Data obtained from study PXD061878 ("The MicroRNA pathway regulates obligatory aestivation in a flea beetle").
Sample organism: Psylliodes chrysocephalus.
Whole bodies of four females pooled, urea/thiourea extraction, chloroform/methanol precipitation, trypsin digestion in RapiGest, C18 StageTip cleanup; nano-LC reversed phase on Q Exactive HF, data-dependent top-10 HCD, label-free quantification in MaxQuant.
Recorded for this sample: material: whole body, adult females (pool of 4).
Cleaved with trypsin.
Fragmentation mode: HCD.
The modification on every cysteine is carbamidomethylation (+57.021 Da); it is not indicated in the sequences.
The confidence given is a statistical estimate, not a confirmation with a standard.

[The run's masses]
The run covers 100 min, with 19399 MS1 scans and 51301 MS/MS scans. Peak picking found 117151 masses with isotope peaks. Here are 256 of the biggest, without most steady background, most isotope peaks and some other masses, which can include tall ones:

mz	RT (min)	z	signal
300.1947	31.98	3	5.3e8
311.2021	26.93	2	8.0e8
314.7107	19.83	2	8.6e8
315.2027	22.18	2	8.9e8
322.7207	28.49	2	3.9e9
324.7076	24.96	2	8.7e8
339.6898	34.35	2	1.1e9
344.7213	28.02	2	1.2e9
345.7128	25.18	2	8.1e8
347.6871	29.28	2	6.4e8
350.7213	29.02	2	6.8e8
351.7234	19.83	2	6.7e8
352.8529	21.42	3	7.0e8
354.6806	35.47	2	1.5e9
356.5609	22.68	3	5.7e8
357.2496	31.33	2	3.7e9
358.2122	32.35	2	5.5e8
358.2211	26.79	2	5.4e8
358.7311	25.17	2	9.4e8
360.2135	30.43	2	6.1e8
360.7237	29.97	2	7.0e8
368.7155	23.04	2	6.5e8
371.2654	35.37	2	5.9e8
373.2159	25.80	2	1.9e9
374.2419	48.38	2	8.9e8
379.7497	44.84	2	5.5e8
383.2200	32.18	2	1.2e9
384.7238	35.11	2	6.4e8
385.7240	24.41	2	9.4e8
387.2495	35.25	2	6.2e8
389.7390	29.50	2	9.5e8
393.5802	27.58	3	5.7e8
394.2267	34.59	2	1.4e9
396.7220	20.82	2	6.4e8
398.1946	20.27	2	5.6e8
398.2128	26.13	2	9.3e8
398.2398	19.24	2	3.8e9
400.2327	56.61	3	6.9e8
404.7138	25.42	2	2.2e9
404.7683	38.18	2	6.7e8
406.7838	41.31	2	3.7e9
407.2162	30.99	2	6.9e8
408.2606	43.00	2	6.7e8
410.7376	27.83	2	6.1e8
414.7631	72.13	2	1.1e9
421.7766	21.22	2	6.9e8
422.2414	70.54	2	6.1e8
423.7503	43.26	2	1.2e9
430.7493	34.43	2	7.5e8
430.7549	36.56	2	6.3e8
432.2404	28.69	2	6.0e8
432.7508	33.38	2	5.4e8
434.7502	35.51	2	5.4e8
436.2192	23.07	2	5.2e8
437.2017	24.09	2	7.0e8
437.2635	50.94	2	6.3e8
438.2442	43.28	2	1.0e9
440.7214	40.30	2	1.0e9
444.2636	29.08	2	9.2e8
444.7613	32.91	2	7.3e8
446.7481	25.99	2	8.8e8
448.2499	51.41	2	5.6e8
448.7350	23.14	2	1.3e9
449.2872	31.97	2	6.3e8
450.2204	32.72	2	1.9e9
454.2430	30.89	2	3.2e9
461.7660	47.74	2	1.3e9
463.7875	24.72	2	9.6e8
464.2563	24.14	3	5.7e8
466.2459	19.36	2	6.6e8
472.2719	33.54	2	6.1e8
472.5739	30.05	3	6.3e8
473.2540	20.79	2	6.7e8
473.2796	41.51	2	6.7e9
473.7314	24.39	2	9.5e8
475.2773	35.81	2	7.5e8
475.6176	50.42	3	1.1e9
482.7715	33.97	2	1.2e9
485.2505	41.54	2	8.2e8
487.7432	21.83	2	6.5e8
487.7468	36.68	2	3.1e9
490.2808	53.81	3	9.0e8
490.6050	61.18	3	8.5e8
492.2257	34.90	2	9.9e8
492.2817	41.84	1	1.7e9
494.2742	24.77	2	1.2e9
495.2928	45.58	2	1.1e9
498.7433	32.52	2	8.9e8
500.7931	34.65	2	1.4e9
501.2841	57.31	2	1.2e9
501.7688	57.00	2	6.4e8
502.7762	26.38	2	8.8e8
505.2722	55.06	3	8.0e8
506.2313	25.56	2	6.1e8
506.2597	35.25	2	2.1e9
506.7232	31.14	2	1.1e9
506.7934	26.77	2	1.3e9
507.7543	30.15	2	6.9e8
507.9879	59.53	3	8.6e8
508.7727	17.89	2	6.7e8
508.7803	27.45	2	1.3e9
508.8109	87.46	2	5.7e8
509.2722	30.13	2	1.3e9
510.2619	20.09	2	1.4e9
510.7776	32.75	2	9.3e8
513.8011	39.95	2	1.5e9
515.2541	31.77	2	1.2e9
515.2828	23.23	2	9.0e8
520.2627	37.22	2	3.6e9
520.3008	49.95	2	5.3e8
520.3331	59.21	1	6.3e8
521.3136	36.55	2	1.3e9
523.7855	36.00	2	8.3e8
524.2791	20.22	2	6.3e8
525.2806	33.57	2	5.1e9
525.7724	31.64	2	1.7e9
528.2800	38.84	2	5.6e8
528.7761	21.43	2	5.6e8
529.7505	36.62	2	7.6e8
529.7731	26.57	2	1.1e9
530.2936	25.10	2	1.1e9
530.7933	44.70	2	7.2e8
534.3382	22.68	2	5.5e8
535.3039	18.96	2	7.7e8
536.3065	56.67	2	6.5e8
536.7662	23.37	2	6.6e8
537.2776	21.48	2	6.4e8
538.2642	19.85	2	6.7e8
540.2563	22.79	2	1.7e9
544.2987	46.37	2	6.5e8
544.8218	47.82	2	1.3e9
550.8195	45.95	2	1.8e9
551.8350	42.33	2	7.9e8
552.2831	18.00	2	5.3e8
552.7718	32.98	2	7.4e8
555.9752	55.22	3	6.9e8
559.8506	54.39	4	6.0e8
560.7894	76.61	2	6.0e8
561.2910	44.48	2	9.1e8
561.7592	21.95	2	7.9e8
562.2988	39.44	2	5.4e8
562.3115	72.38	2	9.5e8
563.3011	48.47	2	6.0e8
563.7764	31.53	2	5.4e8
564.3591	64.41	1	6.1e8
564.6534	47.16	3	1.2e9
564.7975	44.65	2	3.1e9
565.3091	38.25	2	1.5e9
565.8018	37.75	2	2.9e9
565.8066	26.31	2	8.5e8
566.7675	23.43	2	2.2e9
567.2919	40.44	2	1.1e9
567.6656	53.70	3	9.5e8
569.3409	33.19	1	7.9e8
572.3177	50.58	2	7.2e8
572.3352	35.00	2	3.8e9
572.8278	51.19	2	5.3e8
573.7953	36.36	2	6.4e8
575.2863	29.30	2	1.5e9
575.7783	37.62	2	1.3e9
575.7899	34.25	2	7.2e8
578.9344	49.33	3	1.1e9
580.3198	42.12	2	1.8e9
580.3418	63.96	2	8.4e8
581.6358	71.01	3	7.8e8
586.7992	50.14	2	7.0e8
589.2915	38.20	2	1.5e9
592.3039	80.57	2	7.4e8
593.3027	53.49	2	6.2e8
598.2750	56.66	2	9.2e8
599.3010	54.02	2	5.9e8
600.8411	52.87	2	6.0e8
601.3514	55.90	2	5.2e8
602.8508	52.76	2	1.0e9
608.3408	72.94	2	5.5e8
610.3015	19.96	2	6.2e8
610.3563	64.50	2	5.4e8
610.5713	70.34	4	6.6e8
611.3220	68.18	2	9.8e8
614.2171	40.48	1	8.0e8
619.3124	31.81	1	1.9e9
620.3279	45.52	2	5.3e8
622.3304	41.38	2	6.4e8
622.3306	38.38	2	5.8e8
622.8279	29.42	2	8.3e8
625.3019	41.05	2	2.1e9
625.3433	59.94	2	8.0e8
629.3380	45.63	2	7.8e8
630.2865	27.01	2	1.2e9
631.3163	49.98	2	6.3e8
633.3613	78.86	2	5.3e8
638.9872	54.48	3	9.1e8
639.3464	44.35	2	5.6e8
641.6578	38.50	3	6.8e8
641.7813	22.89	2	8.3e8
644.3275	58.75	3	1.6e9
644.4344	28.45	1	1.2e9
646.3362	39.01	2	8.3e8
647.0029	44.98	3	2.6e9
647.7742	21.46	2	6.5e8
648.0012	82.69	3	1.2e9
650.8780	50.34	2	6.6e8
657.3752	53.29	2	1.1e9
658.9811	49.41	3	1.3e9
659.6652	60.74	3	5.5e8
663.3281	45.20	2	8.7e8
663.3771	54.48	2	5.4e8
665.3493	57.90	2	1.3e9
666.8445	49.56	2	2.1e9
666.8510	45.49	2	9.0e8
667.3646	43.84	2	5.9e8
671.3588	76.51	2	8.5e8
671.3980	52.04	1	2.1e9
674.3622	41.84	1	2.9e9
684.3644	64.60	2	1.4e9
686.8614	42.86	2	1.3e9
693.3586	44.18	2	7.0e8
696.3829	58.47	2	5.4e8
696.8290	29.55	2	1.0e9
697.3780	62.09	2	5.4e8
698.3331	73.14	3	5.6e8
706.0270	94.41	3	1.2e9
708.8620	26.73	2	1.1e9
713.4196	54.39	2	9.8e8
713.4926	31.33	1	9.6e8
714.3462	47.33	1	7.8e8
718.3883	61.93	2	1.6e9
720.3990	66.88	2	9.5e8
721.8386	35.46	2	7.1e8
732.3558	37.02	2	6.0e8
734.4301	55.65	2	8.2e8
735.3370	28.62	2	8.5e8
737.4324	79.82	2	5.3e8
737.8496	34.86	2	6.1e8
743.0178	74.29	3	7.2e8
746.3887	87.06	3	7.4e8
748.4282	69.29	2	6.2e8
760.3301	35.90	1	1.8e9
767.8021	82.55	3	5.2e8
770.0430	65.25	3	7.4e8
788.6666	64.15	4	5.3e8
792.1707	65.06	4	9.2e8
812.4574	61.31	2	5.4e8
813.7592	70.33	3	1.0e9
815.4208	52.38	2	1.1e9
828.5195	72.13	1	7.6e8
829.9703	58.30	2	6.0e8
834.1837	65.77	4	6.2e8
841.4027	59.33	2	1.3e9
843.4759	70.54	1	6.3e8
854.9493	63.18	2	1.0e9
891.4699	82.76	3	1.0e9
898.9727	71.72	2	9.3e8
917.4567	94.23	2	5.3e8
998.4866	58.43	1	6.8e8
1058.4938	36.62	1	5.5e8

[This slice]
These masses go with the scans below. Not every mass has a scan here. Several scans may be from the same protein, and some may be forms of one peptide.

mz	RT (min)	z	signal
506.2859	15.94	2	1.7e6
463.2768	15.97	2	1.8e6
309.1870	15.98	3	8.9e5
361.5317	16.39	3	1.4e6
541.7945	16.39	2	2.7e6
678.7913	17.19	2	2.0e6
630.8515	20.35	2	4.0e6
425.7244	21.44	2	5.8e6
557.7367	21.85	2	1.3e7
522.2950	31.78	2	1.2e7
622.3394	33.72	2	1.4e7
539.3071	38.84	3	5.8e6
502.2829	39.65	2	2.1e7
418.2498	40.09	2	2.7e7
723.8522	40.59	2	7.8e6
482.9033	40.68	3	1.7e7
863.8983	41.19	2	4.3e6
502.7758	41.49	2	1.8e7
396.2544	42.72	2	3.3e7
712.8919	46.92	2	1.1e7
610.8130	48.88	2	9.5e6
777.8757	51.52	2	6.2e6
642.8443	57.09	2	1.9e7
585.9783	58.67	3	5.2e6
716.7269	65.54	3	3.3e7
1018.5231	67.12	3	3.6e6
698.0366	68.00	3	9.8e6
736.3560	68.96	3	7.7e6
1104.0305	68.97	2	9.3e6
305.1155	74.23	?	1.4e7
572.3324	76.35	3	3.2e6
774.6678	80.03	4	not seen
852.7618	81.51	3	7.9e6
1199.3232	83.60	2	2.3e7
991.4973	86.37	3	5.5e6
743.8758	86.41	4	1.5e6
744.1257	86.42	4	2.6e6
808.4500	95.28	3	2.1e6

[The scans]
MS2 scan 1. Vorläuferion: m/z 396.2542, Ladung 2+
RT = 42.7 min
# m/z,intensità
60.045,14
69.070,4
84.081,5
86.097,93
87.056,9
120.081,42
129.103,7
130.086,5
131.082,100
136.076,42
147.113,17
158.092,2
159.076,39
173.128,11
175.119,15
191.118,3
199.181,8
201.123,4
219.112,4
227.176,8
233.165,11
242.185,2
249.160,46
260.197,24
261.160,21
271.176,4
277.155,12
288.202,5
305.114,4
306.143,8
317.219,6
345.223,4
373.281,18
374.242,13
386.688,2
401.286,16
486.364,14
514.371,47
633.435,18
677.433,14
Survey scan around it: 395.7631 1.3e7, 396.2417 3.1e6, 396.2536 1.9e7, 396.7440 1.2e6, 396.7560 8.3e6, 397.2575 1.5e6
Identified fragments: 147.113: y1 +K, 260.197: y2 +L, 373.281: y3 +I, 486.364: y4 +L, 633.435: y5 +F, 317.219: y5²⁺, 159.076: b2 +SA, 306.143: b3 +F, 129.103: y1-H2O, 130.086: y1-NH3, 242.185: y2-H2O, 60.045: a1, 131.082: a2, 191.118: internal-AF-CO, 199.181: internal-LI-CO, 219.112: internal-AF, 227.176: internal-LI, 233.165: internal-FL-CO, 261.160: internal-FL, 374.242: internal-FLI, 84.081: immonium K-NH3, 86.097: immonium L/I, 120.081: immonium F
Putative peptide: SAFLILK - high, 99%
Protein: PROP1-like PPR domain-containing protein (PSYICH_LOCUS3063, A0A9P0CKM2)

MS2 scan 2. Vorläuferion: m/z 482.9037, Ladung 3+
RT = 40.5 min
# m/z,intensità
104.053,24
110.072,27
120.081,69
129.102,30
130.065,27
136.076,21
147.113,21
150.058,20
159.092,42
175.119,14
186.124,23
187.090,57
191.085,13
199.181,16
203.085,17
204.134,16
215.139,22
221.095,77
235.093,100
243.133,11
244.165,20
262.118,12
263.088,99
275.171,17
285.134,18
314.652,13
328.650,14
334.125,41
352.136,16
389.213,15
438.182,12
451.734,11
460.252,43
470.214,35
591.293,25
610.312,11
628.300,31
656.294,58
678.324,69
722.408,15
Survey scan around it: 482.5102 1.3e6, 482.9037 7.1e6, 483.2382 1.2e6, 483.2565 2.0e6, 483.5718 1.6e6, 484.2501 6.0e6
Identified fragments: 147.113: y1 +K, 204.134: y2 +G, 275.171: y3 +A, 389.213: y4 +N, 460.252: y5 +A, 591.293: y6 +M, 678.324: y7 +S, 285.134: b2 +HF, 470.214: b5 +GAG, 656.294: b6 +W, 328.650: b6²⁺, 129.102: y1-H2O, 186.124: y2-H2O, 628.300: a6, 203.085: internal-MA, 104.053: immonium M, 110.072: immonium H, 120.081: immonium F, 159.092: immonium W
Putative peptide: HFGAGWLSMANAGK - high, 99%
Protein: Peptidyl-prolyl cis-trans isomerase (PSYICH_LOCUS11068, A0A9P0D631)

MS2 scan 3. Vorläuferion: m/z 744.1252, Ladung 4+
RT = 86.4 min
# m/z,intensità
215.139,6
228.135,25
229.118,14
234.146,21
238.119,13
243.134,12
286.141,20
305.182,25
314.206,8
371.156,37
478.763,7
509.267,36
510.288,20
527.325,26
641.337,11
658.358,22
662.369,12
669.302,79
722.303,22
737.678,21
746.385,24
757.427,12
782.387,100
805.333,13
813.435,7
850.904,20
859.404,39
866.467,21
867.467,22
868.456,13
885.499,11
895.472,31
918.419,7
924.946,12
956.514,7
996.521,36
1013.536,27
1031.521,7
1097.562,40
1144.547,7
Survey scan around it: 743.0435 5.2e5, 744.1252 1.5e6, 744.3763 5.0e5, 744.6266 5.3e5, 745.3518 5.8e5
Identified fragments: 234.146: y2 +SK, 305.182: y3 +A, 509.267: y5 +GF, 669.302: y6 +C, 782.387: y7 +L, 895.472: y8 +L, 996.521: y9 +T, 1097.562: y10 +T, 859.404: y16²⁺, 314.206: b3 +SII, 527.325: b5 +NV, 658.358: b6 +M, 757.427: b7 +V, 885.499: b8 +Q, 956.514: b9 +A, 1013.536: b10 +G, 850.904: y16-NH3²⁺, 510.288: b5-NH3, 641.337: b6-NH3, 867.467: b8-H2O, 868.456: b8-NH3, 215.139: internal-TL, 228.135: internal-IN, 243.134: internal-LE, 371.156: internal-PSAD
Putative peptide: SIINVMVQAGLEPSADSYTTLLCGFASK with an M+1 precursor - high, 99%
Protein: PROP1-like PPR domain-containing protein (PSYICH_LOCUS3063, A0A9P0CKM2)

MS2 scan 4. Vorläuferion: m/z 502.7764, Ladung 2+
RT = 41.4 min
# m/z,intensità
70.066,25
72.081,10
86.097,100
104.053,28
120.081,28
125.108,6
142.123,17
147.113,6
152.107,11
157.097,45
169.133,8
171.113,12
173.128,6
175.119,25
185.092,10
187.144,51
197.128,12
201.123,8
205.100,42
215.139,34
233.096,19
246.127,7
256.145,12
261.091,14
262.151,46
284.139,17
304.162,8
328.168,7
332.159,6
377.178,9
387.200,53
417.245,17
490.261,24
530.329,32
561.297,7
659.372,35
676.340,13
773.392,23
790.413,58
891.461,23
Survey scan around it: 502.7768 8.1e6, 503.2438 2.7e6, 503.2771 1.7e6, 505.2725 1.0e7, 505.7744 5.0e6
Identified fragments: 175.119: y1 +R, 304.162: y2 +E, 417.245: y3 +L, 530.329: y4 +I, 659.372: y5 +E, 790.413: y6 +M, 891.461: y7 +T, 215.139: b2 +LT, 773.392: y6-NH3, 387.200: y6-NH3²⁺, 197.128: b2-H2O, 328.168: b3-H2O, 187.144: a2, 205.100: internal-TM-CO, 233.096: internal-TM, 261.091: internal-ME, 86.097: immonium L/I, 104.053: immonium M
Putative peptide: LTMEILER - high, 99%
Protein: PROP1-like PPR domain-containing protein (PSYICH_LOCUS3063, A0A9P0CKM2)

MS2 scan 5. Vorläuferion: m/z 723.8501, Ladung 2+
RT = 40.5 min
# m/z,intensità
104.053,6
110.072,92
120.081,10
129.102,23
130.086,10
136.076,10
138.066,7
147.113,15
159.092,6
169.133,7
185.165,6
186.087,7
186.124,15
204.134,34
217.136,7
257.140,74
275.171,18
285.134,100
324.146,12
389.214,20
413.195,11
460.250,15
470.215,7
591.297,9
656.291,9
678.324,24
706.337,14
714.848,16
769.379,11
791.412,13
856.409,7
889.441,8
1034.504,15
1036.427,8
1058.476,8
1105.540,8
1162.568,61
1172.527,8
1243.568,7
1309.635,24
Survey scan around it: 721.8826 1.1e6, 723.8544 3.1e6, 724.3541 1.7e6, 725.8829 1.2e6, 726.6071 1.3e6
Same neutral mass as scan 2, in a different charge state and at about the same time. The peaks in common include that scan's b6, y1, y2, y3, y4, y5, y6 and y7.
Identified fragments: 147.113: y1 +K, 204.134: y2 +G, 275.171: y3 +A, 389.214: y4 +N, 460.250: y5 +A, 591.297: y6 +M, 678.324: y7 +S, 791.412: y8 +L, 1034.504: y10 +GW, 1105.540: y11 +A, 1162.568: y12 +G, 1309.635: y13 +F, 285.134: b2 +HF, 413.195: b4 +GA, 470.215: b5 +G, 656.291: b6 +W, 769.379: b7 +L, 856.409: b8 +S, 1058.476: b10 +MA, 1172.527: b11 +N, 1243.568: b12 +A, 129.102: y1-H2O, 130.086: y1-NH3, 186.124: y2-H2O, 324.146: b3-H2O, 257.140: a2, 714.848: precursor-H2O²⁺, 186.087: internal-AN, 104.053: immonium M, 110.072: immonium H, 120.081: immonium F, 159.092: immonium W
Putative peptide: HFGAGWLSMANAGK - high, 99%
Protein: Peptidyl-prolyl cis-trans isomerase (PSYICH_LOCUS11068, A0A9P0D631)

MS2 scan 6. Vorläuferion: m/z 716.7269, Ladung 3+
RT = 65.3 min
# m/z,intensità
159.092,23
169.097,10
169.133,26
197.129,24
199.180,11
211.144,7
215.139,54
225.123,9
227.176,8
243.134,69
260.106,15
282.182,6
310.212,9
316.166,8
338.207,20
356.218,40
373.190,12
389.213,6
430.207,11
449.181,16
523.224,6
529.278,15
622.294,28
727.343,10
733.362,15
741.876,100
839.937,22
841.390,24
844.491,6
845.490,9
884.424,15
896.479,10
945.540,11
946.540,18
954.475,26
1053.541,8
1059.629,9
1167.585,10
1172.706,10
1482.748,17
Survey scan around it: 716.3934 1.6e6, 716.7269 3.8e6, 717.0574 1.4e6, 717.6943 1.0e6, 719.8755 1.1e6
Identified fragments: none made
Putative peptide: none found

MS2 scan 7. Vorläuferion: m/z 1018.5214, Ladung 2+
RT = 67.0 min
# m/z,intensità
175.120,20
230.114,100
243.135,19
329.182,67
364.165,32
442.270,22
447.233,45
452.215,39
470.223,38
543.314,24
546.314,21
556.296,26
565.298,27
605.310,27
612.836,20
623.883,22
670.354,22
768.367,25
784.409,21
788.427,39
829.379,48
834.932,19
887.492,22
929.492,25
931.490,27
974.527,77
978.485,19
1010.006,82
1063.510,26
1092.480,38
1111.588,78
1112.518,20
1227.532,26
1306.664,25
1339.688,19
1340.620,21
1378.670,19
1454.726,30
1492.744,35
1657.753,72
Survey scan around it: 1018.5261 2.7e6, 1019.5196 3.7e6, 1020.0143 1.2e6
Identified fragments: 175.120: y1 +R, 931.490: y9, 1306.664: y12 +FDI, 1492.744: y13 +W, 543.314: b5
Putative peptide: VTDKVWFDITIGDEAIGR with an M+1 precursor - low, 60%
Protein: Peptidyl-prolyl cis-trans isomerase (PSYICH_LOCUS11068, A0A9P0D631), if the peptide is right

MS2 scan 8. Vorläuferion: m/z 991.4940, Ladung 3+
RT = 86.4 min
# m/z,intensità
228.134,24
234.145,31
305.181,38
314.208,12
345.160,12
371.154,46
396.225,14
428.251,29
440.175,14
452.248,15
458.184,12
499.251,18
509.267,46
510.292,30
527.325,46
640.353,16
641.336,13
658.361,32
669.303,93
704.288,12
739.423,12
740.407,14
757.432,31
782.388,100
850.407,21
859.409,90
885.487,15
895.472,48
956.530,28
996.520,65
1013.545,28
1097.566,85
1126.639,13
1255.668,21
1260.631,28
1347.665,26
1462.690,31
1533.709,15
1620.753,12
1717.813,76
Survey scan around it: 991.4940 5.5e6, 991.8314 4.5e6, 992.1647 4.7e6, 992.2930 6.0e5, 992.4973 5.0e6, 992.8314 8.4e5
Identified fragments: 234.145: y2 +SK, 305.181: y3 +A, 452.248: y4 +F, 669.303: y6 +CG, 782.388: y7 +L, 895.472: y8 +L, 996.520: y9 +T, 1097.566: y10 +T, 1260.631: y11 +Y, 1347.665: y12 +S, 1462.690: y13 +D, 1620.753: y15 +SA, 1717.813: y16 +P, 859.409: y16²⁺, 314.208: b3 +SII, 428.251: b4 +N, 527.325: b5 +V, 658.361: b6 +M, 757.432: b7 +V, 885.487: b8 +Q, 956.530: b9 +A, 1013.545: b10 +G, 1126.639: b11 +L, 1255.668: b12 +E, 850.407: y16-H2O²⁺, 510.292: b5-NH3, 640.353: b6-H2O, 641.336: b6-NH3, 739.423: b7-H2O, 740.407: b7-NH3, 228.134: internal-IN, 345.160: internal-NVM, 371.154: internal-PSAD
Putative peptide: SIINVMVQAGLEPSADSYTTLLCGFASK - high, 99%
Protein: PROP1-like PPR domain-containing protein (PSYICH_LOCUS3063, A0A9P0CKM2)

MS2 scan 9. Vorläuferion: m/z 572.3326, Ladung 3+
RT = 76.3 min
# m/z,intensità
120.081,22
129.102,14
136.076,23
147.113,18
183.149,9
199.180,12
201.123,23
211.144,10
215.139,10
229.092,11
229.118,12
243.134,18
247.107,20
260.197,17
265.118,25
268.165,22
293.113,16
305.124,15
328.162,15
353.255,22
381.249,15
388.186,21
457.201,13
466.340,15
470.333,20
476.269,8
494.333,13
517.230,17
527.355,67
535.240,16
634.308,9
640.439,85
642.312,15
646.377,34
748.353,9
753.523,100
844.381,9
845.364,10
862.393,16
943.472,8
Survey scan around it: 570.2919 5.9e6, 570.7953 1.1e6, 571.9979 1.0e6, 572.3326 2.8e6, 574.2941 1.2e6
Identified fragments: 147.113: y1 +K, 260.197: y2 +I, 470.333: y4 +PL, 527.355: y5 +G, 640.439: y6 +L, 753.523: y7 +L, 293.113: b2 +EY, 535.240: b4 +IE, 634.308: b5 +V, 748.353: b6 +N, 862.393: b7 +N, 129.102: y1-H2O, 388.186: b3-H2O, 517.230: b4-H2O, 844.381: b7-H2O, 845.364: b7-NH3, 265.118: a2, 183.149: internal-PL-CO, 201.123: internal-EV-CO, 211.144: internal-PL, 215.139: internal-IE-CO, 229.092: internal-NN, 229.118: internal-EV, 243.134: internal-IE, 268.165: internal-LGP, 328.162: internal-VNN, 381.249: internal-LLGP, 457.201: internal-EVNN, 136.076: immonium Y
Putative peptide: EYIEVNNVLLGPLIK with an M+1 precursor - high, 99%
Protein: PROP1-like PPR domain-containing protein (PSYICH_LOCUS3063, A0A9P0CKM2)

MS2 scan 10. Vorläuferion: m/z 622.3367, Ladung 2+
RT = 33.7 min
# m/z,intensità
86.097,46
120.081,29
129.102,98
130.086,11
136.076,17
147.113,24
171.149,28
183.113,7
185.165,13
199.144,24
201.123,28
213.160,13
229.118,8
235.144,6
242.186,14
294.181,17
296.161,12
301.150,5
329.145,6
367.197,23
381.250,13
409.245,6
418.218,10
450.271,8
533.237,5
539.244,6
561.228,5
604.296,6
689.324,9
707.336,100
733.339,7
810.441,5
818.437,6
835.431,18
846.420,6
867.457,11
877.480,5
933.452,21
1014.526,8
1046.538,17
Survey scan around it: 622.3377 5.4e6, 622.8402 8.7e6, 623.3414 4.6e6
Identified fragments: 147.113: y1 +K, 367.197: y3 +GY, 539.244: y5 +GD, 707.336: y7 +PA, 835.431: y8 +K, 418.218: y8²⁺, 296.161: b3 +(-17.03)-QLA, 409.245: b4 +L, 877.480: b9, 129.102: y1-H2O, 130.086: y1-NH3, 689.324: y7-H2O, 381.250: a4, 242.186: internal-LK, 561.228: internal-PAGDGY, 86.097: immonium L/I, 136.076: immonium Y
Putative peptide: (-17.03)-QLALKPAGDGYK - high, 99%
Protein: Peptidyl-prolyl cis-trans isomerase (PSYICH_LOCUS11068, A0A9P0D631)
Further peaks fit a co-eluting peptide: VVISIENEDVK (2+), giving 199.144: b2, 604.296: y5, 733.339: y6, 846.420: y7, 933.452: y8, 1046.538: y9

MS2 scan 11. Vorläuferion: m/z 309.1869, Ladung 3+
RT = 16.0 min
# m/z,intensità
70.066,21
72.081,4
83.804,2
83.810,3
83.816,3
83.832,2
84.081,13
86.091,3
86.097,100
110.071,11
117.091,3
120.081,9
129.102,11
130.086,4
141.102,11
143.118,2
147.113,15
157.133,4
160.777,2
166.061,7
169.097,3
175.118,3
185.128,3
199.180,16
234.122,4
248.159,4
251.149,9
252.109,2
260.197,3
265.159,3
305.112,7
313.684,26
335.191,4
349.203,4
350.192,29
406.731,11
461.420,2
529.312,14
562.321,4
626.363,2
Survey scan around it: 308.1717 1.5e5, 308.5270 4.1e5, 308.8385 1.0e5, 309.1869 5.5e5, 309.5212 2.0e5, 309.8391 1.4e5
Identified fragments: 147.113: y1 +K, 248.159: y2 +T, 335.191: y3 +S, 562.321: y5 +NL, 350.192: y6²⁺ +H, 406.731: y7²⁺ +I, 129.102: y1-H2O, 130.086: y1-NH3, 199.180: a2, 251.149: internal-IH, 252.109: internal-HN, 84.081: immonium K-NH3, 86.097: immonium L/I, 110.071: immonium H
Putative peptide: LIHNLSTK - high, 99%
Protein: PROP1-like PPR domain-containing protein (PSYICH_LOCUS3063, A0A9P0CKM2)

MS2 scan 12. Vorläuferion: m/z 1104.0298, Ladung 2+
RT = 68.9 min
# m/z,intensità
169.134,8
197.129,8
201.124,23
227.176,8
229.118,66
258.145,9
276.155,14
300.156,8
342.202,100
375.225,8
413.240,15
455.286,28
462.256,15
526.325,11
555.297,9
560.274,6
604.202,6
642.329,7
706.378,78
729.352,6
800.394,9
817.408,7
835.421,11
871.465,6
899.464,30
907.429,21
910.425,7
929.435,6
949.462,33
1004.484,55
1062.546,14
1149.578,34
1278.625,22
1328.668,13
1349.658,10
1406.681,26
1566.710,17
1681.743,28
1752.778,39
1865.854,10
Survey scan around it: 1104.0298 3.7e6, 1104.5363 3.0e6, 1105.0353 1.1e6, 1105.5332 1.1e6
Identified fragments: 276.155: y2 +EK, 375.225: y3 +V, 462.256: y4 +S, 706.378: y6 +PF, 835.421: y7 +E, 949.462: y8 +N, 1062.546: y9 +I, 1149.578: y10 +S, 1278.625: y11 +E, 1349.658: y12 +A, 1406.681: y13 +G, 1566.710: y14 +C, 1681.743: y15 +D, 1752.778: y16 +A, 1865.854: y17 +I, 229.118: b2 +DI, 342.202: b3 +I, 455.286: b4 +I, 526.325: b5 +A, 929.435: b9, 258.145: y2-H2O, 817.408: y7-H2O, 201.124: a2, 227.176: internal-II, 300.156: internal-IAD, 413.240: internal-IIAD, 560.274: internal-PFSVE
Putative peptide: DIIIADCGAESINEPFSVEK - high, 99%
Protein: Peptidyl-prolyl cis-trans isomerase (PSYICH_LOCUS11068, A0A9P0D631)

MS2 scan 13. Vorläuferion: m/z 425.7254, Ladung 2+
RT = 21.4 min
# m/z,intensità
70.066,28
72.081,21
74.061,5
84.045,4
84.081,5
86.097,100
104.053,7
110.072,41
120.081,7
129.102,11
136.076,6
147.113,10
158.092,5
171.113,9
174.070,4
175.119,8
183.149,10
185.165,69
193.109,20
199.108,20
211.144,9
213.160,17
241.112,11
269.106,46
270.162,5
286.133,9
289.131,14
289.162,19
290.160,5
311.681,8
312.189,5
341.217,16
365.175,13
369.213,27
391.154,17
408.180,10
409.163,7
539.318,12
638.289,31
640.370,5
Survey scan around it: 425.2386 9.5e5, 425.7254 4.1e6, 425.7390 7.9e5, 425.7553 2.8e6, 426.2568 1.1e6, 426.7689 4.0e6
Identified fragments: 175.119: y1 +R, 289.162: y2 +N, 638.289: y5 +SFD, 213.160: b2 +IV, 158.092: y1-NH3, 185.165: a2, 72.081: immonium V, 86.097: immonium L/I, 120.081: immonium F
Putative peptide: IVSFDNR - fairly high, 90%
Protein: PROP1-like PPR domain-containing protein (PSYICH_LOCUS3063, A0A9P0CKM2)
Further peaks fit a co-eluting peptide: LPTPTPPK (2+), giving 147.113: y1, 211.144: b2, 312.189: b3, 341.217: y3, 539.318: y5, 640.370: y6

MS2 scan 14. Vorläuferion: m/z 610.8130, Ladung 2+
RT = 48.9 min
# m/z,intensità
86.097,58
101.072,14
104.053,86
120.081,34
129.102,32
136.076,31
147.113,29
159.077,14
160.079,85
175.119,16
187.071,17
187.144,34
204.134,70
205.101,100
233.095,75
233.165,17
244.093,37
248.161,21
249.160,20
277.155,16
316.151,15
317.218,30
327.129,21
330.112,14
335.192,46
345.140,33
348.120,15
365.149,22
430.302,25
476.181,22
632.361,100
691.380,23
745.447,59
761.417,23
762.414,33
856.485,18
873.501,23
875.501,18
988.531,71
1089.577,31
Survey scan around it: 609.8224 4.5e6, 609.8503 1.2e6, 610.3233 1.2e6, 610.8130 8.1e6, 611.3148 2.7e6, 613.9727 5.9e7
Identified fragments: 147.113: y1 +K, 204.134: y2 +G, 317.218: y3 +L, 430.302: y4 +L, 632.361: y6 +SD, 745.447: y7 +I, 873.501: y8 +Q, 988.531: y9 +D, 1089.577: y10 +T, 233.095: b2 +MT, 348.120: b3 +D, 476.181: b4 +Q, 129.102: y1-H2O, 856.485: y8-NH3, 330.112: b3-H2O, 205.101: a2, 244.093: internal-DQ, 316.151: internal-ISD, 327.129: internal-TDQ-H2O, 345.140: internal-TDQ, 86.097: immonium L/I, 101.072: immonium Q, 104.053: immonium M
Putative peptide: MTDQISDLLGK - high, 99%
Protein: PROP1-like PPR domain-containing protein (PSYICH_LOCUS3063, A0A9P0CKM2)

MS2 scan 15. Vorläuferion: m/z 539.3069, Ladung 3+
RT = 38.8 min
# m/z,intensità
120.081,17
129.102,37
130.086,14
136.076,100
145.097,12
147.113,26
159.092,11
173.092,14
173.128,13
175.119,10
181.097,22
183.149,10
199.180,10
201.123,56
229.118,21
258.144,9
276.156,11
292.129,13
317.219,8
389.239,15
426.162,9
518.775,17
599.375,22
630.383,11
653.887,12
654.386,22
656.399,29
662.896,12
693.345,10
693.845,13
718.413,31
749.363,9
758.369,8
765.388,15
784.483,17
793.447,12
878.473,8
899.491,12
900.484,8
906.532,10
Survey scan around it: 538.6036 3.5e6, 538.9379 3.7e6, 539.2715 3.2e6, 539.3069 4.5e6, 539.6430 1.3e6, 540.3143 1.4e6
Identified fragments: 147.113: y1 +K, 317.219: y3 +GL, 656.399: y6 +PLE, 662.896: y12²⁺, 292.129: b2 +YQ, 129.102: y1-H2O, 130.086: y1-NH3, 653.887: y12-H2O²⁺, 654.386: y12-NH3²⁺, 718.413: y13-NH3²⁺, 136.076: immonium Y
Putative peptide: YQQEGLIKPLEGLK - fairly high, 90%
Protein: PROP1-like PPR domain-containing protein (PSYICH_LOCUS3063, A0A9P0CKM2)

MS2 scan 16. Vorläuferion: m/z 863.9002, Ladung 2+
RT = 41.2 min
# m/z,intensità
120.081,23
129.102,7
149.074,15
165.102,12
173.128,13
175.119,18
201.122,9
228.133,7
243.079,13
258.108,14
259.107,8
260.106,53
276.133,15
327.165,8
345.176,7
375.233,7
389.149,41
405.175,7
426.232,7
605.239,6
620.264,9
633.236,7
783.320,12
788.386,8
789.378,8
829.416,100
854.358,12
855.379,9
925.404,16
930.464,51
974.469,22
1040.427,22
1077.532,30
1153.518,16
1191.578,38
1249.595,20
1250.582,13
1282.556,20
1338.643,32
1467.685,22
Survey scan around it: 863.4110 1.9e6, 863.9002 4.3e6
Identified fragments: 175.119: y1 +R, 375.233: y3 +TV, 829.416: y7, 930.464: y8 +T, 1077.532: y9 +F, 1191.578: y10 +N, 1338.643: y11 +F, 1467.685: y12 +E, 260.106: b2 +MQ, 389.149: b3 +E, 789.378: y13-H2O²⁺, 243.079: b2-NH3, 633.236: b5-NH3, 855.379: precursor-NH3²⁺, 173.128: internal-TV-CO, 201.122: internal-TV, 258.108: internal-QE, 405.175: internal-QEF, 120.081: immonium F
Putative peptide: MQEFNFTPNNETVR - high, 99%
Protein: PROP1-like PPR domain-containing protein (PSYICH_LOCUS3063, A0A9P0CKM2)

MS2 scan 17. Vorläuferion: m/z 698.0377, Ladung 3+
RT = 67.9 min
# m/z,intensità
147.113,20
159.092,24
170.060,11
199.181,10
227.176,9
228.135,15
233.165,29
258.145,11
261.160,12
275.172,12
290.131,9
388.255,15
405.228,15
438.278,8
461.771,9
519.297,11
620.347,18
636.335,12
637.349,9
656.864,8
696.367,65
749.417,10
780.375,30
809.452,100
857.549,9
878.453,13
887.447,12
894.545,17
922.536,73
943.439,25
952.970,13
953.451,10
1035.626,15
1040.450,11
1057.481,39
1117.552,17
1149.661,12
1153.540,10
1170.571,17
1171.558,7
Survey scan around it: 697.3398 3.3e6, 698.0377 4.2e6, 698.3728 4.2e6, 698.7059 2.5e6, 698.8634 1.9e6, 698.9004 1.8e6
Identified fragments: 147.113: y1 +K, 275.172: y2 +Q, 388.255: y3 +L, 519.297: y4 +M, 620.347: y5 +T, 780.375: y6 +C, 943.439: y7 +Y, 1057.481: y8 +N, 1170.571: y9 +L, 696.367: b6, 809.452: b7 +I, 405.228: b7²⁺, 922.536: b8 +I, 461.771: b8²⁺, 1035.626: b9 +L, 1149.661: b10 +N, 656.864: b11²⁺ +Y, 258.145: y2-NH3, 1040.450: y8-NH3, 1153.540: y9-NH3, 894.545: a8, 199.181: internal-II-CO, 227.176: internal-II, 228.135: internal-LN
Putative peptide: AERPLEIILNYCTMLQK - high, 99%
Protein: PROP1-like PPR domain-containing protein (PSYICH_LOCUS3063, A0A9P0CKM2)

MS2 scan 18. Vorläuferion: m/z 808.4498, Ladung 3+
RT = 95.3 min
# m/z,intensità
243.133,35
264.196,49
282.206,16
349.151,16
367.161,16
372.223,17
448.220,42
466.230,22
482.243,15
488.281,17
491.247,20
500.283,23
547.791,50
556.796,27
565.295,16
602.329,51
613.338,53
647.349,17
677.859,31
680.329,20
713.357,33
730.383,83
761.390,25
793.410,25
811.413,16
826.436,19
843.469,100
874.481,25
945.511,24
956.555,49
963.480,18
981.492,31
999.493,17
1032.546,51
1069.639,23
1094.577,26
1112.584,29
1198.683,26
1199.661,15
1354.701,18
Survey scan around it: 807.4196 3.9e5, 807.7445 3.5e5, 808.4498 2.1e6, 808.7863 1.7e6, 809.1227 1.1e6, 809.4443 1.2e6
Identified fragments: 488.281: y4, 602.329: y5 +N, 730.383: y6 +Q, 843.469: y7 +L, 956.555: y8 +L, 1069.639: y9 +L, 1198.683: y10 +E, 811.413: b8, 999.493: b10 +ST, 1112.584: b11 +L, 1354.701: b13 +IE, 713.357: y6-NH3, 826.436: y7-NH3, 367.161: b4-H2O, 466.230: b5-H2O, 565.295: b6-H2O, 680.329: b7-H2O, 793.410: b8-H2O, 981.492: b10-H2O, 1094.577: b11-H2O, 243.133: internal-IE
Putative peptide: EPASVVDLSTLIELLLQNNNIK - fairly high, 90%
Protein: PROP1-like PPR domain-containing protein (PSYICH_LOCUS3063, A0A9P0CKM2)

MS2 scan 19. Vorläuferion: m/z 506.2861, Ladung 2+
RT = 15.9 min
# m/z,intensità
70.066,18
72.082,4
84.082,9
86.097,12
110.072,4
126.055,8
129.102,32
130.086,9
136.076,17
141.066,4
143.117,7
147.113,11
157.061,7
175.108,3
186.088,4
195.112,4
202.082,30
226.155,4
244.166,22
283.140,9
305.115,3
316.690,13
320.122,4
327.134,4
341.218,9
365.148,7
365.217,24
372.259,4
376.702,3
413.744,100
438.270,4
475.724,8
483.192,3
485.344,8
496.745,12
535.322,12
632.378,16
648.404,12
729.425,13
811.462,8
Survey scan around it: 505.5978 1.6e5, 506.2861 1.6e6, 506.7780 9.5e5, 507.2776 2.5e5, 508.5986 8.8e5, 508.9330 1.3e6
Identified fragments: 147.113: y1 +K, 244.166: y2 +P, 341.218: y3 +P, 438.270: y4 +P, 535.322: y5 +P, 632.378: y6 +P, 316.690: y6²⁺, 729.425: y7 +P, 365.217: y7²⁺, 413.744: y8²⁺ +P, 186.088: b3 +GGA, 283.140: b4 +P, 129.102: y1-H2O, 130.086: y1-NH3, 226.155: y2-H2O, 195.112: internal-PP, 70.066: immonium P, 84.082: immonium K-NH3
Putative peptide: GGAPPPPPPPK - high, 99%
Protein: Uncharacterized protein (PSYICH_LOCUS10658, A0A9P0GFW2)

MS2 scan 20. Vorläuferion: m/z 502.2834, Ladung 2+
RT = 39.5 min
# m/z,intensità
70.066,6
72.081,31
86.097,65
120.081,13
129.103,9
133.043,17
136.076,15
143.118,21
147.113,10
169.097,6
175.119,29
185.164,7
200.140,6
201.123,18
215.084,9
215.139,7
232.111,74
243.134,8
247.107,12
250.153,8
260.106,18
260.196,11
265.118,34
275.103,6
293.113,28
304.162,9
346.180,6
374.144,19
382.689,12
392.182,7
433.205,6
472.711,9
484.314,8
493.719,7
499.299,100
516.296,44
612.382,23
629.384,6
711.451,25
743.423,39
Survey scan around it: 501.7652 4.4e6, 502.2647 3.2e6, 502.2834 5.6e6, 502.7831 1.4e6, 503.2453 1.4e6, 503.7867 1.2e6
Identified fragments: 175.119: y1 +R, 499.299: y4 +PNL, 250.153: y4²⁺, 612.382: y5 +I, 711.451: y6 +V, 293.113: b2 +EY, 392.182: b3 +V, 275.103: b2-H2O, 265.118: a2, 70.066: immonium P, 72.081: immonium V, 86.097: immonium L/I, 136.076: immonium Y
Putative peptide: EYVIPNLR - high, 98%
Protein: PROP1-like PPR domain-containing protein (PSYICH_LOCUS3063, A0A9P0CKM2)

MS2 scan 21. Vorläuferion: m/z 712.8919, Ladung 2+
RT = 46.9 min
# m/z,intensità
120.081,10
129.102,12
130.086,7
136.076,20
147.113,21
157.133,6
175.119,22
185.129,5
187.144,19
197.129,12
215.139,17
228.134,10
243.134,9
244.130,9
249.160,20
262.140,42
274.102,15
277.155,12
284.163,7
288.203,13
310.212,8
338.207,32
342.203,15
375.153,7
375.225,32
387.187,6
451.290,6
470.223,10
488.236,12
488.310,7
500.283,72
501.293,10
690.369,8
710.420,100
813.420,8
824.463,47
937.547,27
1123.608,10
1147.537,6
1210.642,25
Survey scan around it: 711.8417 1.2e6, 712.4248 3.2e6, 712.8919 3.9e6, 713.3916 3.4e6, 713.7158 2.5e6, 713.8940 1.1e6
Identified fragments: 175.119: y1 +R, 500.283: y4 +PLD, 710.420: y6 +PI, 824.463: y7 +N, 937.547: y8 +L, 1123.608: y10 +GE, 1210.642: y11 +S, 215.139: b2 +LT, 488.236: b5 +SGE, 197.129: b2-H2O, 284.163: b3-H2O, 470.223: b5-H2O, 187.144: a2, 228.134: internal-LN, 243.134: internal-EL, 274.102: internal-SGE, 375.153: internal-TSGE, 387.187: internal-SGEL
Putative peptide: LTSGELNPIPLDR - high, 99%
Protein: PROP1-like PPR domain-containing protein (PSYICH_LOCUS3063, A0A9P0CKM2)

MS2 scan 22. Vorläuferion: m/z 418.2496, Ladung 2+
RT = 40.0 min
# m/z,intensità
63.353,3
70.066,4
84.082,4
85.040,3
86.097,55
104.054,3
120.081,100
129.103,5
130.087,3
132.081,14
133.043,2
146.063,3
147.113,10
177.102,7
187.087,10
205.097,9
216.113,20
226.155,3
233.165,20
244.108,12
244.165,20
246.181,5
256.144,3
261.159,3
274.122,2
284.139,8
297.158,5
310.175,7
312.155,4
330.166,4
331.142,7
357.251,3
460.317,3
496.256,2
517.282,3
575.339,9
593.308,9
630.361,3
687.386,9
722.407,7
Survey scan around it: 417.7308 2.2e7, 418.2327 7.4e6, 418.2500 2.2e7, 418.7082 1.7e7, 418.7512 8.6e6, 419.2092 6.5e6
Identified fragments: 147.113: y1 +K, 246.181: y2 +V, 460.317: y4 +TL, 575.339: y5 +D, 722.407: y6 +F, 261.159: b2 +LF, 129.103: y1-H2O, 130.087: y1-NH3, 233.165: a2, 312.155: internal-DTL-H2O, 330.166: internal-DTL, 84.082: immonium K-NH3, 86.097: immonium L/I, 120.081: immonium F
Putative peptide: LFDTLVK - high, 99%
Protein: PROP1-like PPR domain-containing protein (PSYICH_LOCUS3063, A0A9P0CKM2)

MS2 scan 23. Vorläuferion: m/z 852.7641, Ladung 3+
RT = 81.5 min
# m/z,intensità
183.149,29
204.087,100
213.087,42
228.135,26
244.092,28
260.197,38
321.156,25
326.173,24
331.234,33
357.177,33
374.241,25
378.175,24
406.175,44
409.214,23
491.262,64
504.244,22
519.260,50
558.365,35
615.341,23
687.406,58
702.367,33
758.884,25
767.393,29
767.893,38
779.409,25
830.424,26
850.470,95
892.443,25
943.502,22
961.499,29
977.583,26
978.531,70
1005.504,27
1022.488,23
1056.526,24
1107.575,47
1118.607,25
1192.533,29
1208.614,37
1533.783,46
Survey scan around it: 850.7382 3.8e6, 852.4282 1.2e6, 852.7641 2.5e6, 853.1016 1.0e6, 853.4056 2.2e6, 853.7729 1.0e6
Identified fragments: 260.197: y2 +IK, 331.234: y3 +A, 558.365: y5 +NL, 687.406: y6 +E, 850.470: y7 +Y, 978.531: y8 +Q, 1107.575: y9 +E, 1208.614: y10 +T, 1533.783: y13 +PDL, 767.393: y13²⁺, 406.175: b5, 519.260: b6 +I, 1022.488: b10, 961.499: y8-NH3, 758.884: y13-NH3²⁺, 491.262: a6, 213.087: internal-PD, 228.135: internal-NL, 244.092: internal-EN, 326.173: internal-PDL, 357.177: internal-LEN, 504.244: internal-LENF, 767.893: y13²⁺ M+1
Putative peptide: GGAYGILENFPDLTEQYENLAIK with an M+1 precursor - high, 99%
Protein: PROP1-like PPR domain-containing protein (PSYICH_LOCUS3063, A0A9P0CKM2)

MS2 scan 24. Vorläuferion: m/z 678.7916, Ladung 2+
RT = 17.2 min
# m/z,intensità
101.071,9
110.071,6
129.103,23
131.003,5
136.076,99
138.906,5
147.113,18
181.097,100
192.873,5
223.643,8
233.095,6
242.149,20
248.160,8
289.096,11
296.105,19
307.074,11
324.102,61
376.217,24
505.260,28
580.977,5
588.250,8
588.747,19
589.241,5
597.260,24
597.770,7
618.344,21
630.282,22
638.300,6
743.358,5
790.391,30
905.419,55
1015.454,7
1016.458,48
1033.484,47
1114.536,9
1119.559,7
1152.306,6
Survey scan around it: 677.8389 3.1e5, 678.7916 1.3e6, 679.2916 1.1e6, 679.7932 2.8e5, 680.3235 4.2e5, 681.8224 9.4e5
Identified fragments: 147.113: y1 +K, 248.160: y2 +T, 376.217: y4 +GA, 505.260: y5 +E, 618.344: y6 +I, 790.391: y8 +GD, 905.419: y9 +D, 1033.484: y10 +Q, 597.260: y11²⁺ +C, 324.102: b2 +YC, 129.103: y1-H2O, 1016.458: y10-NH3, 588.250: y11-H2O²⁺, 588.747: y11-NH3²⁺, 296.105: a2, 289.096: internal-CQ, 101.071: immonium Q, 136.076: immonium Y
Putative peptide: YCQDGDIEGATK - high, 99%
Protein: PROP1-like PPR domain-containing protein (PSYICH_LOCUS3063, A0A9P0CKM2)

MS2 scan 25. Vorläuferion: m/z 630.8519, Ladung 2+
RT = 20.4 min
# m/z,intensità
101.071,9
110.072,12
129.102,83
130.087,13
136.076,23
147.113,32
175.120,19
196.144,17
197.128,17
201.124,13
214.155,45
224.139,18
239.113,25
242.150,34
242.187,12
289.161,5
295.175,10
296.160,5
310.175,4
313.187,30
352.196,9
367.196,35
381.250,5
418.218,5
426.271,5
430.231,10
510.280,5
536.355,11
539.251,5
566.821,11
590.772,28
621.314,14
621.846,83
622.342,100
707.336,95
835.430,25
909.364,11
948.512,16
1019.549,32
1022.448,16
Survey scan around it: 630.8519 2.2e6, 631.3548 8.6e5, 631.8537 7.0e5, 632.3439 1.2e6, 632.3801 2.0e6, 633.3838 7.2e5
Compared with scan 10, this peptide measures about 17.03 Da heavier. Recurring here: that scan's y1, y3, y5, y7, y8 and y8²⁺. Shifted by that mass: that scan's b3 to 313.187, b4 to 426.271.
Identified fragments: 147.113: y1 +K, 310.175: y2 +Y, 367.196: y3 +G, 539.251: y5 +GD, 707.336: y7 +PA, 835.430: y8 +K, 418.218: y8²⁺, 948.512: y9 +L, 1019.549: y10 +A, 510.280: y10²⁺, 566.821: y11²⁺ +L, 242.150: b2 +QL, 313.187: b3 +A, 426.271: b4 +L, 129.102: y1-H2O, 130.087: y1-NH3, 224.139: b2-H2O, 295.175: b3-H2O, 296.160: b3-NH3, 536.355: b5-H2O, 101.071: a1, 214.155: a2, 621.846: precursor-H2O²⁺, 622.342: precursor-NH3²⁺, 242.187: internal-LK, 136.076: immonium Y
Putative peptide: QLALKPAGDGYK - high, 99%
Protein: Peptidyl-prolyl cis-trans isomerase (PSYICH_LOCUS11068, A0A9P0D631)

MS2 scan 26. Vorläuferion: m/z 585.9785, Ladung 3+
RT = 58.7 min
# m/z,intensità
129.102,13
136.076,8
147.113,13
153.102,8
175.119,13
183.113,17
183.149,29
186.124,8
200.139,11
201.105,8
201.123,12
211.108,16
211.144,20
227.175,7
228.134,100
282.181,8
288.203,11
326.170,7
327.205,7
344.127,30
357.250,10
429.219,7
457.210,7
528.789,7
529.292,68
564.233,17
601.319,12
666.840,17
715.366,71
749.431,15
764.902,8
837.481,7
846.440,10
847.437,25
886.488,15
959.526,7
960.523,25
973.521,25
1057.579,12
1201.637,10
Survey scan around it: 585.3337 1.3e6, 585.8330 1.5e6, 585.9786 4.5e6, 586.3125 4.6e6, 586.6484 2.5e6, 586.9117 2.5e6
Identified fragments: 175.119: y1 +R, 288.203: y2 +L, 749.431: y6, 886.488: y7 +H, 973.521: y8 +S, 1201.637: y10 +DI, 601.319: y10²⁺, 666.840: y11²⁺ +M, 715.366: y12²⁺ +P, 764.902: y13²⁺ +V, 228.134: b2 +LN, 327.205: b3 +V, 211.108: b2-NH3, 200.139: a2, 183.113: internal-IS-H2O, 201.123: internal-IS, 227.175: internal-LL, 344.127: internal-PMD, 457.210: internal-PMDI, 136.076: immonium Y
Putative peptide: LNVPMDISHYNALLR - high, 99%
Protein: PROP1-like PPR domain-containing protein (PSYICH_LOCUS3063, A0A9P0CKM2)

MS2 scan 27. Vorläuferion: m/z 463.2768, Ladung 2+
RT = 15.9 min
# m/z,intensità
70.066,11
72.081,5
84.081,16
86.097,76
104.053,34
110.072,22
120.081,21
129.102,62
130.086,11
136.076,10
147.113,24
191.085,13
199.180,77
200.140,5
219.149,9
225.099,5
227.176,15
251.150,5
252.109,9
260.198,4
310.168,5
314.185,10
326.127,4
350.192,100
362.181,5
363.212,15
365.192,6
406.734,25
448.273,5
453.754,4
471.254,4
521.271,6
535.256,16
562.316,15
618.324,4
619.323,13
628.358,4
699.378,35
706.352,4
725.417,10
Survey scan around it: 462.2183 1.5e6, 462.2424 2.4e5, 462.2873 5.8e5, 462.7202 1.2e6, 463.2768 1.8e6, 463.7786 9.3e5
Same neutral mass as scan 11, in a different charge state and at about the same time. Shared peaks include scan 11's y1, y5, y6²⁺ and y7²⁺.
Identified fragments: 147.113: y1 +K, 448.273: y4 +LST, 562.316: y5 +N, 699.378: y6 +H, 350.192: y6²⁺, 406.734: y7²⁺ +I, 227.176: b2 +LI, 129.102: y1-H2O, 130.086: y1-NH3, 199.180: a2, 251.150: internal-IH, 252.109: internal-HN, 365.192: internal-IHN, 84.081: immonium K-NH3, 86.097: immonium L/I, 110.072: immonium H
Putative peptide: LIHNLSTK - high, 99%
Protein: PROP1-like PPR domain-containing protein (PSYICH_LOCUS3063, A0A9P0CKM2)

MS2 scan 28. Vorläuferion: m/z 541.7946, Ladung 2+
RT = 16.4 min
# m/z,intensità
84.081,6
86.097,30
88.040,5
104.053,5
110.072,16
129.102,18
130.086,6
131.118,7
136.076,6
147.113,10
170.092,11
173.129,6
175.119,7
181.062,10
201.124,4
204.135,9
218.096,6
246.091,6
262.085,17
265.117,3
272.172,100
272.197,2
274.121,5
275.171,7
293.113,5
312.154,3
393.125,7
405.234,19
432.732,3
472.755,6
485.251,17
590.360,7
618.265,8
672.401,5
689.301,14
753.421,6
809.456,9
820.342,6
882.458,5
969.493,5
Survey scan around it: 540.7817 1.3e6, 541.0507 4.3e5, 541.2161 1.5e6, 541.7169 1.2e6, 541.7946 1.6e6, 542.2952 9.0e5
Identified fragments: 147.113: y1 +K, 204.135: y2 +G, 275.171: y3 +A, 672.401: y7, 809.456: y8 +H, 405.234: y8²⁺, 969.493: y9 +C, 485.251: y9²⁺, 274.121: b2 +LC, 129.102: y1-H2O, 130.086: y1-NH3, 84.081: immonium K-NH3, 86.097: immonium L/I, 110.072: immonium H
Putative peptide: LCHANLVAGK - high, 99%
Protein: PROP1-like PPR domain-containing protein (PSYICH_LOCUS3063, A0A9P0CKM2)

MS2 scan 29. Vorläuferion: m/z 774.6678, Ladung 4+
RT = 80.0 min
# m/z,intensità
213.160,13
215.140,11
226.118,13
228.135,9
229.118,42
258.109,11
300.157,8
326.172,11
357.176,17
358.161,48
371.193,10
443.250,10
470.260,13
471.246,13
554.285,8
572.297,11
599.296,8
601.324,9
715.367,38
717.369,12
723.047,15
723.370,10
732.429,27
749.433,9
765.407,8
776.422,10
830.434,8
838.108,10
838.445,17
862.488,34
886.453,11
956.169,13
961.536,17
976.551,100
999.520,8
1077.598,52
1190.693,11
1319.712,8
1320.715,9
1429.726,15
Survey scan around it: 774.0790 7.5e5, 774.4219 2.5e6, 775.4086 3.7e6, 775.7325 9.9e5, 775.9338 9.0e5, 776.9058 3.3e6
Identified fragments: 749.433: y6, 601.324: y10²⁺, 1429.726: y12 +PM, 715.367: y12²⁺, 999.520: y17²⁺, 838.108: y21³⁺, 213.160: b2 +LV, 470.260: b4 +QE, 838.445: y21³⁺ M+1
Putative peptide: LVQEIWNTLNKLNVPMDISHYNALLR with an M+1 precursor - medium, 75%; else LVQEIWN(+0.98)TLNKLNVPMDISHYNALLR - very low, 5%
Deamidation and a 13C precursor both add about 1 Da.
Protein: PROP1-like PPR domain-containing protein (PSYICH_LOCUS3063, A0A9P0CKM2), if the peptide is right

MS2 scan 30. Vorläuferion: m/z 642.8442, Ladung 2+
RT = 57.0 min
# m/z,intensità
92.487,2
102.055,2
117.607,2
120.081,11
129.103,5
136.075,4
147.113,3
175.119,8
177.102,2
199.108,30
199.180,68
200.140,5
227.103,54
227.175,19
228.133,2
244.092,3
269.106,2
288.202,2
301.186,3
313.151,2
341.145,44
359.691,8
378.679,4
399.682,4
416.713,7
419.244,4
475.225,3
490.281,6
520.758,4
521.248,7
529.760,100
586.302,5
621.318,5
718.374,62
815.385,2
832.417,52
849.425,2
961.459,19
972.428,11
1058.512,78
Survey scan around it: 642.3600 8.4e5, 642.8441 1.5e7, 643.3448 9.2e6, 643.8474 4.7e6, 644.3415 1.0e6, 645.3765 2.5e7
Identified fragments: 175.119: y1 +R, 288.202: y2 +L, 419.244: y3 +M, 490.281: y4 +A, 621.318: y5 +M, 718.374: y6 +P, 359.691: y6²⁺, 832.417: y7 +N, 416.713: y7²⁺, 961.459: y8 +E, 1058.512: y9 +P, 529.760: y9²⁺, 586.302: y10²⁺ +I, 227.175: b2 +II, 815.385: y7-NH3, 520.758: y9-H2O²⁺, 521.248: y9-NH3²⁺, 849.425: b8-NH3, 199.180: a2, 199.108: internal-PE-CO, 227.103: internal-PE, 244.092: internal-EN, 341.145: internal-PEN, 102.055: immonium E
Putative peptide: IIPENPMAMLR - high, 99%
Protein: Uncharacterized protein (PSYICH_LOCUS10658, A0A9P0GFW2)

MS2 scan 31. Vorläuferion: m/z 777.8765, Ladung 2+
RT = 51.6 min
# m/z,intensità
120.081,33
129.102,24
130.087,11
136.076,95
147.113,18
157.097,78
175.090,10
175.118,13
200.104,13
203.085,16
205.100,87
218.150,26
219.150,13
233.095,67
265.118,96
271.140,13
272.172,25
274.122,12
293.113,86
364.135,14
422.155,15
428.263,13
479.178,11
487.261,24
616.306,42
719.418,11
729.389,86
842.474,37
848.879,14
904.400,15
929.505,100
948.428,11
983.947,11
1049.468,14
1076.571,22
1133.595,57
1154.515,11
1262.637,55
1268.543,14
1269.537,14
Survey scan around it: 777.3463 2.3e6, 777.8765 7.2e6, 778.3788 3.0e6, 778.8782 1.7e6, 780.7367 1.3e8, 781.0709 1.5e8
Identified fragments: 175.118: y1 +R, 272.172: y2 +P, 487.261: y4 +NT, 616.306: y5 +E, 729.389: y6 +L, 842.474: y7 +I, 929.505: y8 +S, 1076.571: y9 +F, 1133.595: y10 +G, 1262.637: y11 +E, 293.113: b2 +YE, 422.155: b3 +E, 479.178: b4 +G, 265.118: a2, 120.081: immonium F, 136.076: immonium Y
Putative peptide: YEEGFSILENTPR - high, 99%
Protein: PROP1-like PPR domain-containing protein (PSYICH_LOCUS3063, A0A9P0CKM2)

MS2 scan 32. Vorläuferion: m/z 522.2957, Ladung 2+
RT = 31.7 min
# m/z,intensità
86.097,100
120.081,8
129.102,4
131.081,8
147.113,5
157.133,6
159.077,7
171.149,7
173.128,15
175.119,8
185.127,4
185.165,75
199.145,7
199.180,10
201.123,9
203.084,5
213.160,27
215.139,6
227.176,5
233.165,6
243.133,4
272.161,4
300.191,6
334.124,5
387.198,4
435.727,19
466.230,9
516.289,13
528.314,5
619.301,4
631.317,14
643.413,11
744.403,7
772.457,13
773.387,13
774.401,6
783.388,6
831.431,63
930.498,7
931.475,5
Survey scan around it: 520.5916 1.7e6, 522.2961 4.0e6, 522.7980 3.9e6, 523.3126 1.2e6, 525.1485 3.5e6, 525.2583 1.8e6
Identified fragments: 175.119: y1 +R, 516.289: y4 +NLN, 631.317: y5 +D, 744.403: y6 +L, 831.431: y7 +S, 930.498: y8 +V, 213.160: b2 +IV, 300.191: b3 +S, 185.165: a2, 173.128: internal-SL-CO, 201.123: internal-SL, 86.097: immonium L/I
Putative peptide: IVSLDNLNR - high, 99%
Protein: PROP1-like PPR domain-containing protein (PSYICH_LOCUS3063, A0A9P0CKM2)

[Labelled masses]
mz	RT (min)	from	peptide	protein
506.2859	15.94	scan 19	GGAPPPPPPPK	Uncharacterized protein (A0A9P0GFW2)
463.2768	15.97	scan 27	LIHNLSTK	PROP1-like PPR domain-containing protein (A0A9P0CKM2)
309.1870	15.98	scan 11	LIHNLSTK	PROP1-like PPR domain-containing protein (A0A9P0CKM2)
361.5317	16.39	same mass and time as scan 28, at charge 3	LCHANLVAGK	PROP1-like PPR domain-containing protein (A0A9P0CKM2)
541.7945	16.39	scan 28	LCHANLVAGK	PROP1-like PPR domain-containing protein (A0A9P0CKM2)
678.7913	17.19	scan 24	YCQDGDIEGATK	PROP1-like PPR domain-containing protein (A0A9P0CKM2)
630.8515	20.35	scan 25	QLALKPAGDGYK	Peptidyl-prolyl cis-trans isomerase (A0A9P0D631)
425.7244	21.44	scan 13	IVSFDNR	PROP1-like PPR domain-containing protein (A0A9P0CKM2)
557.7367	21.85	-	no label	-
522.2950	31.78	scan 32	IVSLDNLNR	PROP1-like PPR domain-containing protein (A0A9P0CKM2)
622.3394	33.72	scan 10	(-17.03)-QLALKPAGDGYK	Peptidyl-prolyl cis-trans isomerase (A0A9P0D631)
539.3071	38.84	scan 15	YQQEGLIKPLEGLK	PROP1-like PPR domain-containing protein (A0A9P0CKM2)
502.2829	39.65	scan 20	EYVIPNLR	PROP1-like PPR domain-containing protein (A0A9P0CKM2)
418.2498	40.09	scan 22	LFDTLVK	PROP1-like PPR domain-containing protein (A0A9P0CKM2)
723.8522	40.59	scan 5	HFGAGWLSMANAGK	Peptidyl-prolyl cis-trans isomerase (A0A9P0D631)
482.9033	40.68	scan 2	HFGAGWLSMANAGK	Peptidyl-prolyl cis-trans isomerase (A0A9P0D631)
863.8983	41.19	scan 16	MQEFNFTPNNETVR	PROP1-like PPR domain-containing protein (A0A9P0CKM2)
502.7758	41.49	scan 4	LTMEILER	PROP1-like PPR domain-containing protein (A0A9P0CKM2)
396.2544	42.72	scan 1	SAFLILK	PROP1-like PPR domain-containing protein (A0A9P0CKM2)
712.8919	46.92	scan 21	LTSGELNPIPLDR	PROP1-like PPR domain-containing protein (A0A9P0CKM2)
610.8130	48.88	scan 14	MTDQISDLLGK	PROP1-like PPR domain-containing protein (A0A9P0CKM2)
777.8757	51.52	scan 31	YEEGFSILENTPR	PROP1-like PPR domain-containing protein (A0A9P0CKM2)
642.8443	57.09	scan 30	IIPENPMAMLR	Uncharacterized protein (A0A9P0GFW2)
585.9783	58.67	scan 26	LNVPMDISHYNALLR	PROP1-like PPR domain-containing protein (A0A9P0CKM2)
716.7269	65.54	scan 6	no label	-
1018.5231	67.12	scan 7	VTDKVWFDITIGDEAIGR with an M+1 precursor (uncertain)	Peptidyl-prolyl cis-trans isomerase (A0A9P0D631), if the peptide is right
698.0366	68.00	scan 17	AERPLEIILNYCTMLQK	PROP1-like PPR domain-containing protein (A0A9P0CKM2)
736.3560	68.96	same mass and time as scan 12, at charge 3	DIIIADCGAESINEPFSVEK	Peptidyl-prolyl cis-trans isomerase (A0A9P0D631)
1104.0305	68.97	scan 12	DIIIADCGAESINEPFSVEK	Peptidyl-prolyl cis-trans isomerase (A0A9P0D631)
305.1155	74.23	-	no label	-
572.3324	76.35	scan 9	EYIEVNNVLLGPLIK with an M+1 precursor	PROP1-like PPR domain-containing protein (A0A9P0CKM2)
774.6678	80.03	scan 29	LVQEIWNTLNKLNVPMDISHYNALLR with an M+1 precursor (uncertain)	PROP1-like PPR domain-containing protein (A0A9P0CKM2), if the peptide is right
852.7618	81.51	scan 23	GGAYGILENFPDLTEQYENLAIK with an M+1 precursor	PROP1-like PPR domain-containing protein (A0A9P0CKM2)
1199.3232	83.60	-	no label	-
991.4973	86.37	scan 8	SIINVMVQAGLEPSADSYTTLLCGFASK	PROP1-like PPR domain-containing protein (A0A9P0CKM2)
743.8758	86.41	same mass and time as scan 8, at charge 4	SIINVMVQAGLEPSADSYTTLLCGFASK	PROP1-like PPR domain-containing protein (A0A9P0CKM2)
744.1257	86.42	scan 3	SIINVMVQAGLEPSADSYTTLLCGFASK with an M+1 precursor	PROP1-like PPR domain-containing protein (A0A9P0CKM2)
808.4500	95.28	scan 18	EPASVVDLSTLIELLLQNNNIK	PROP1-like PPR domain-containing protein (A0A9P0CKM2)

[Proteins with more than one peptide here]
- Scans 1, 3, 4, 8, 9, 11, 13, 14, 15, 16, 17, 18, 20, 21, 22, 23, 24, 26, 27, 28, 31 and 32: 20 peptides of PROP1-like PPR domain-containing protein (PSYICH_LOCUS3063, A0A9P0CKM2). These scans cover residues 134-148, 185-196, 231-258, 331-337, 363-379, 445-466, 621-644, 663-670, 764-776, 810-816, 818-832, 932-945, 1056-1077, 1082-1089, 1130-1146, 1176-1198 and 1303-1311 of its 1349 residues. Scan 29 may belong here too.
- Scans 2, 5, 10, 12 and 25: 3 peptides of Peptidyl-prolyl cis-trans isomerase (PSYICH_LOCUS11068, A0A9P0D631). These scans cover residues 82-93, 136-149 and 200-219 of its 224 residues. Scan 7 may belong here too.
- Scans 19 and 30: 2 peptides of Uncharacterized protein (PSYICH_LOCUS10658, A0A9P0GFW2). These scans cover residues 95-105 and 140-150 of its 1631 residues.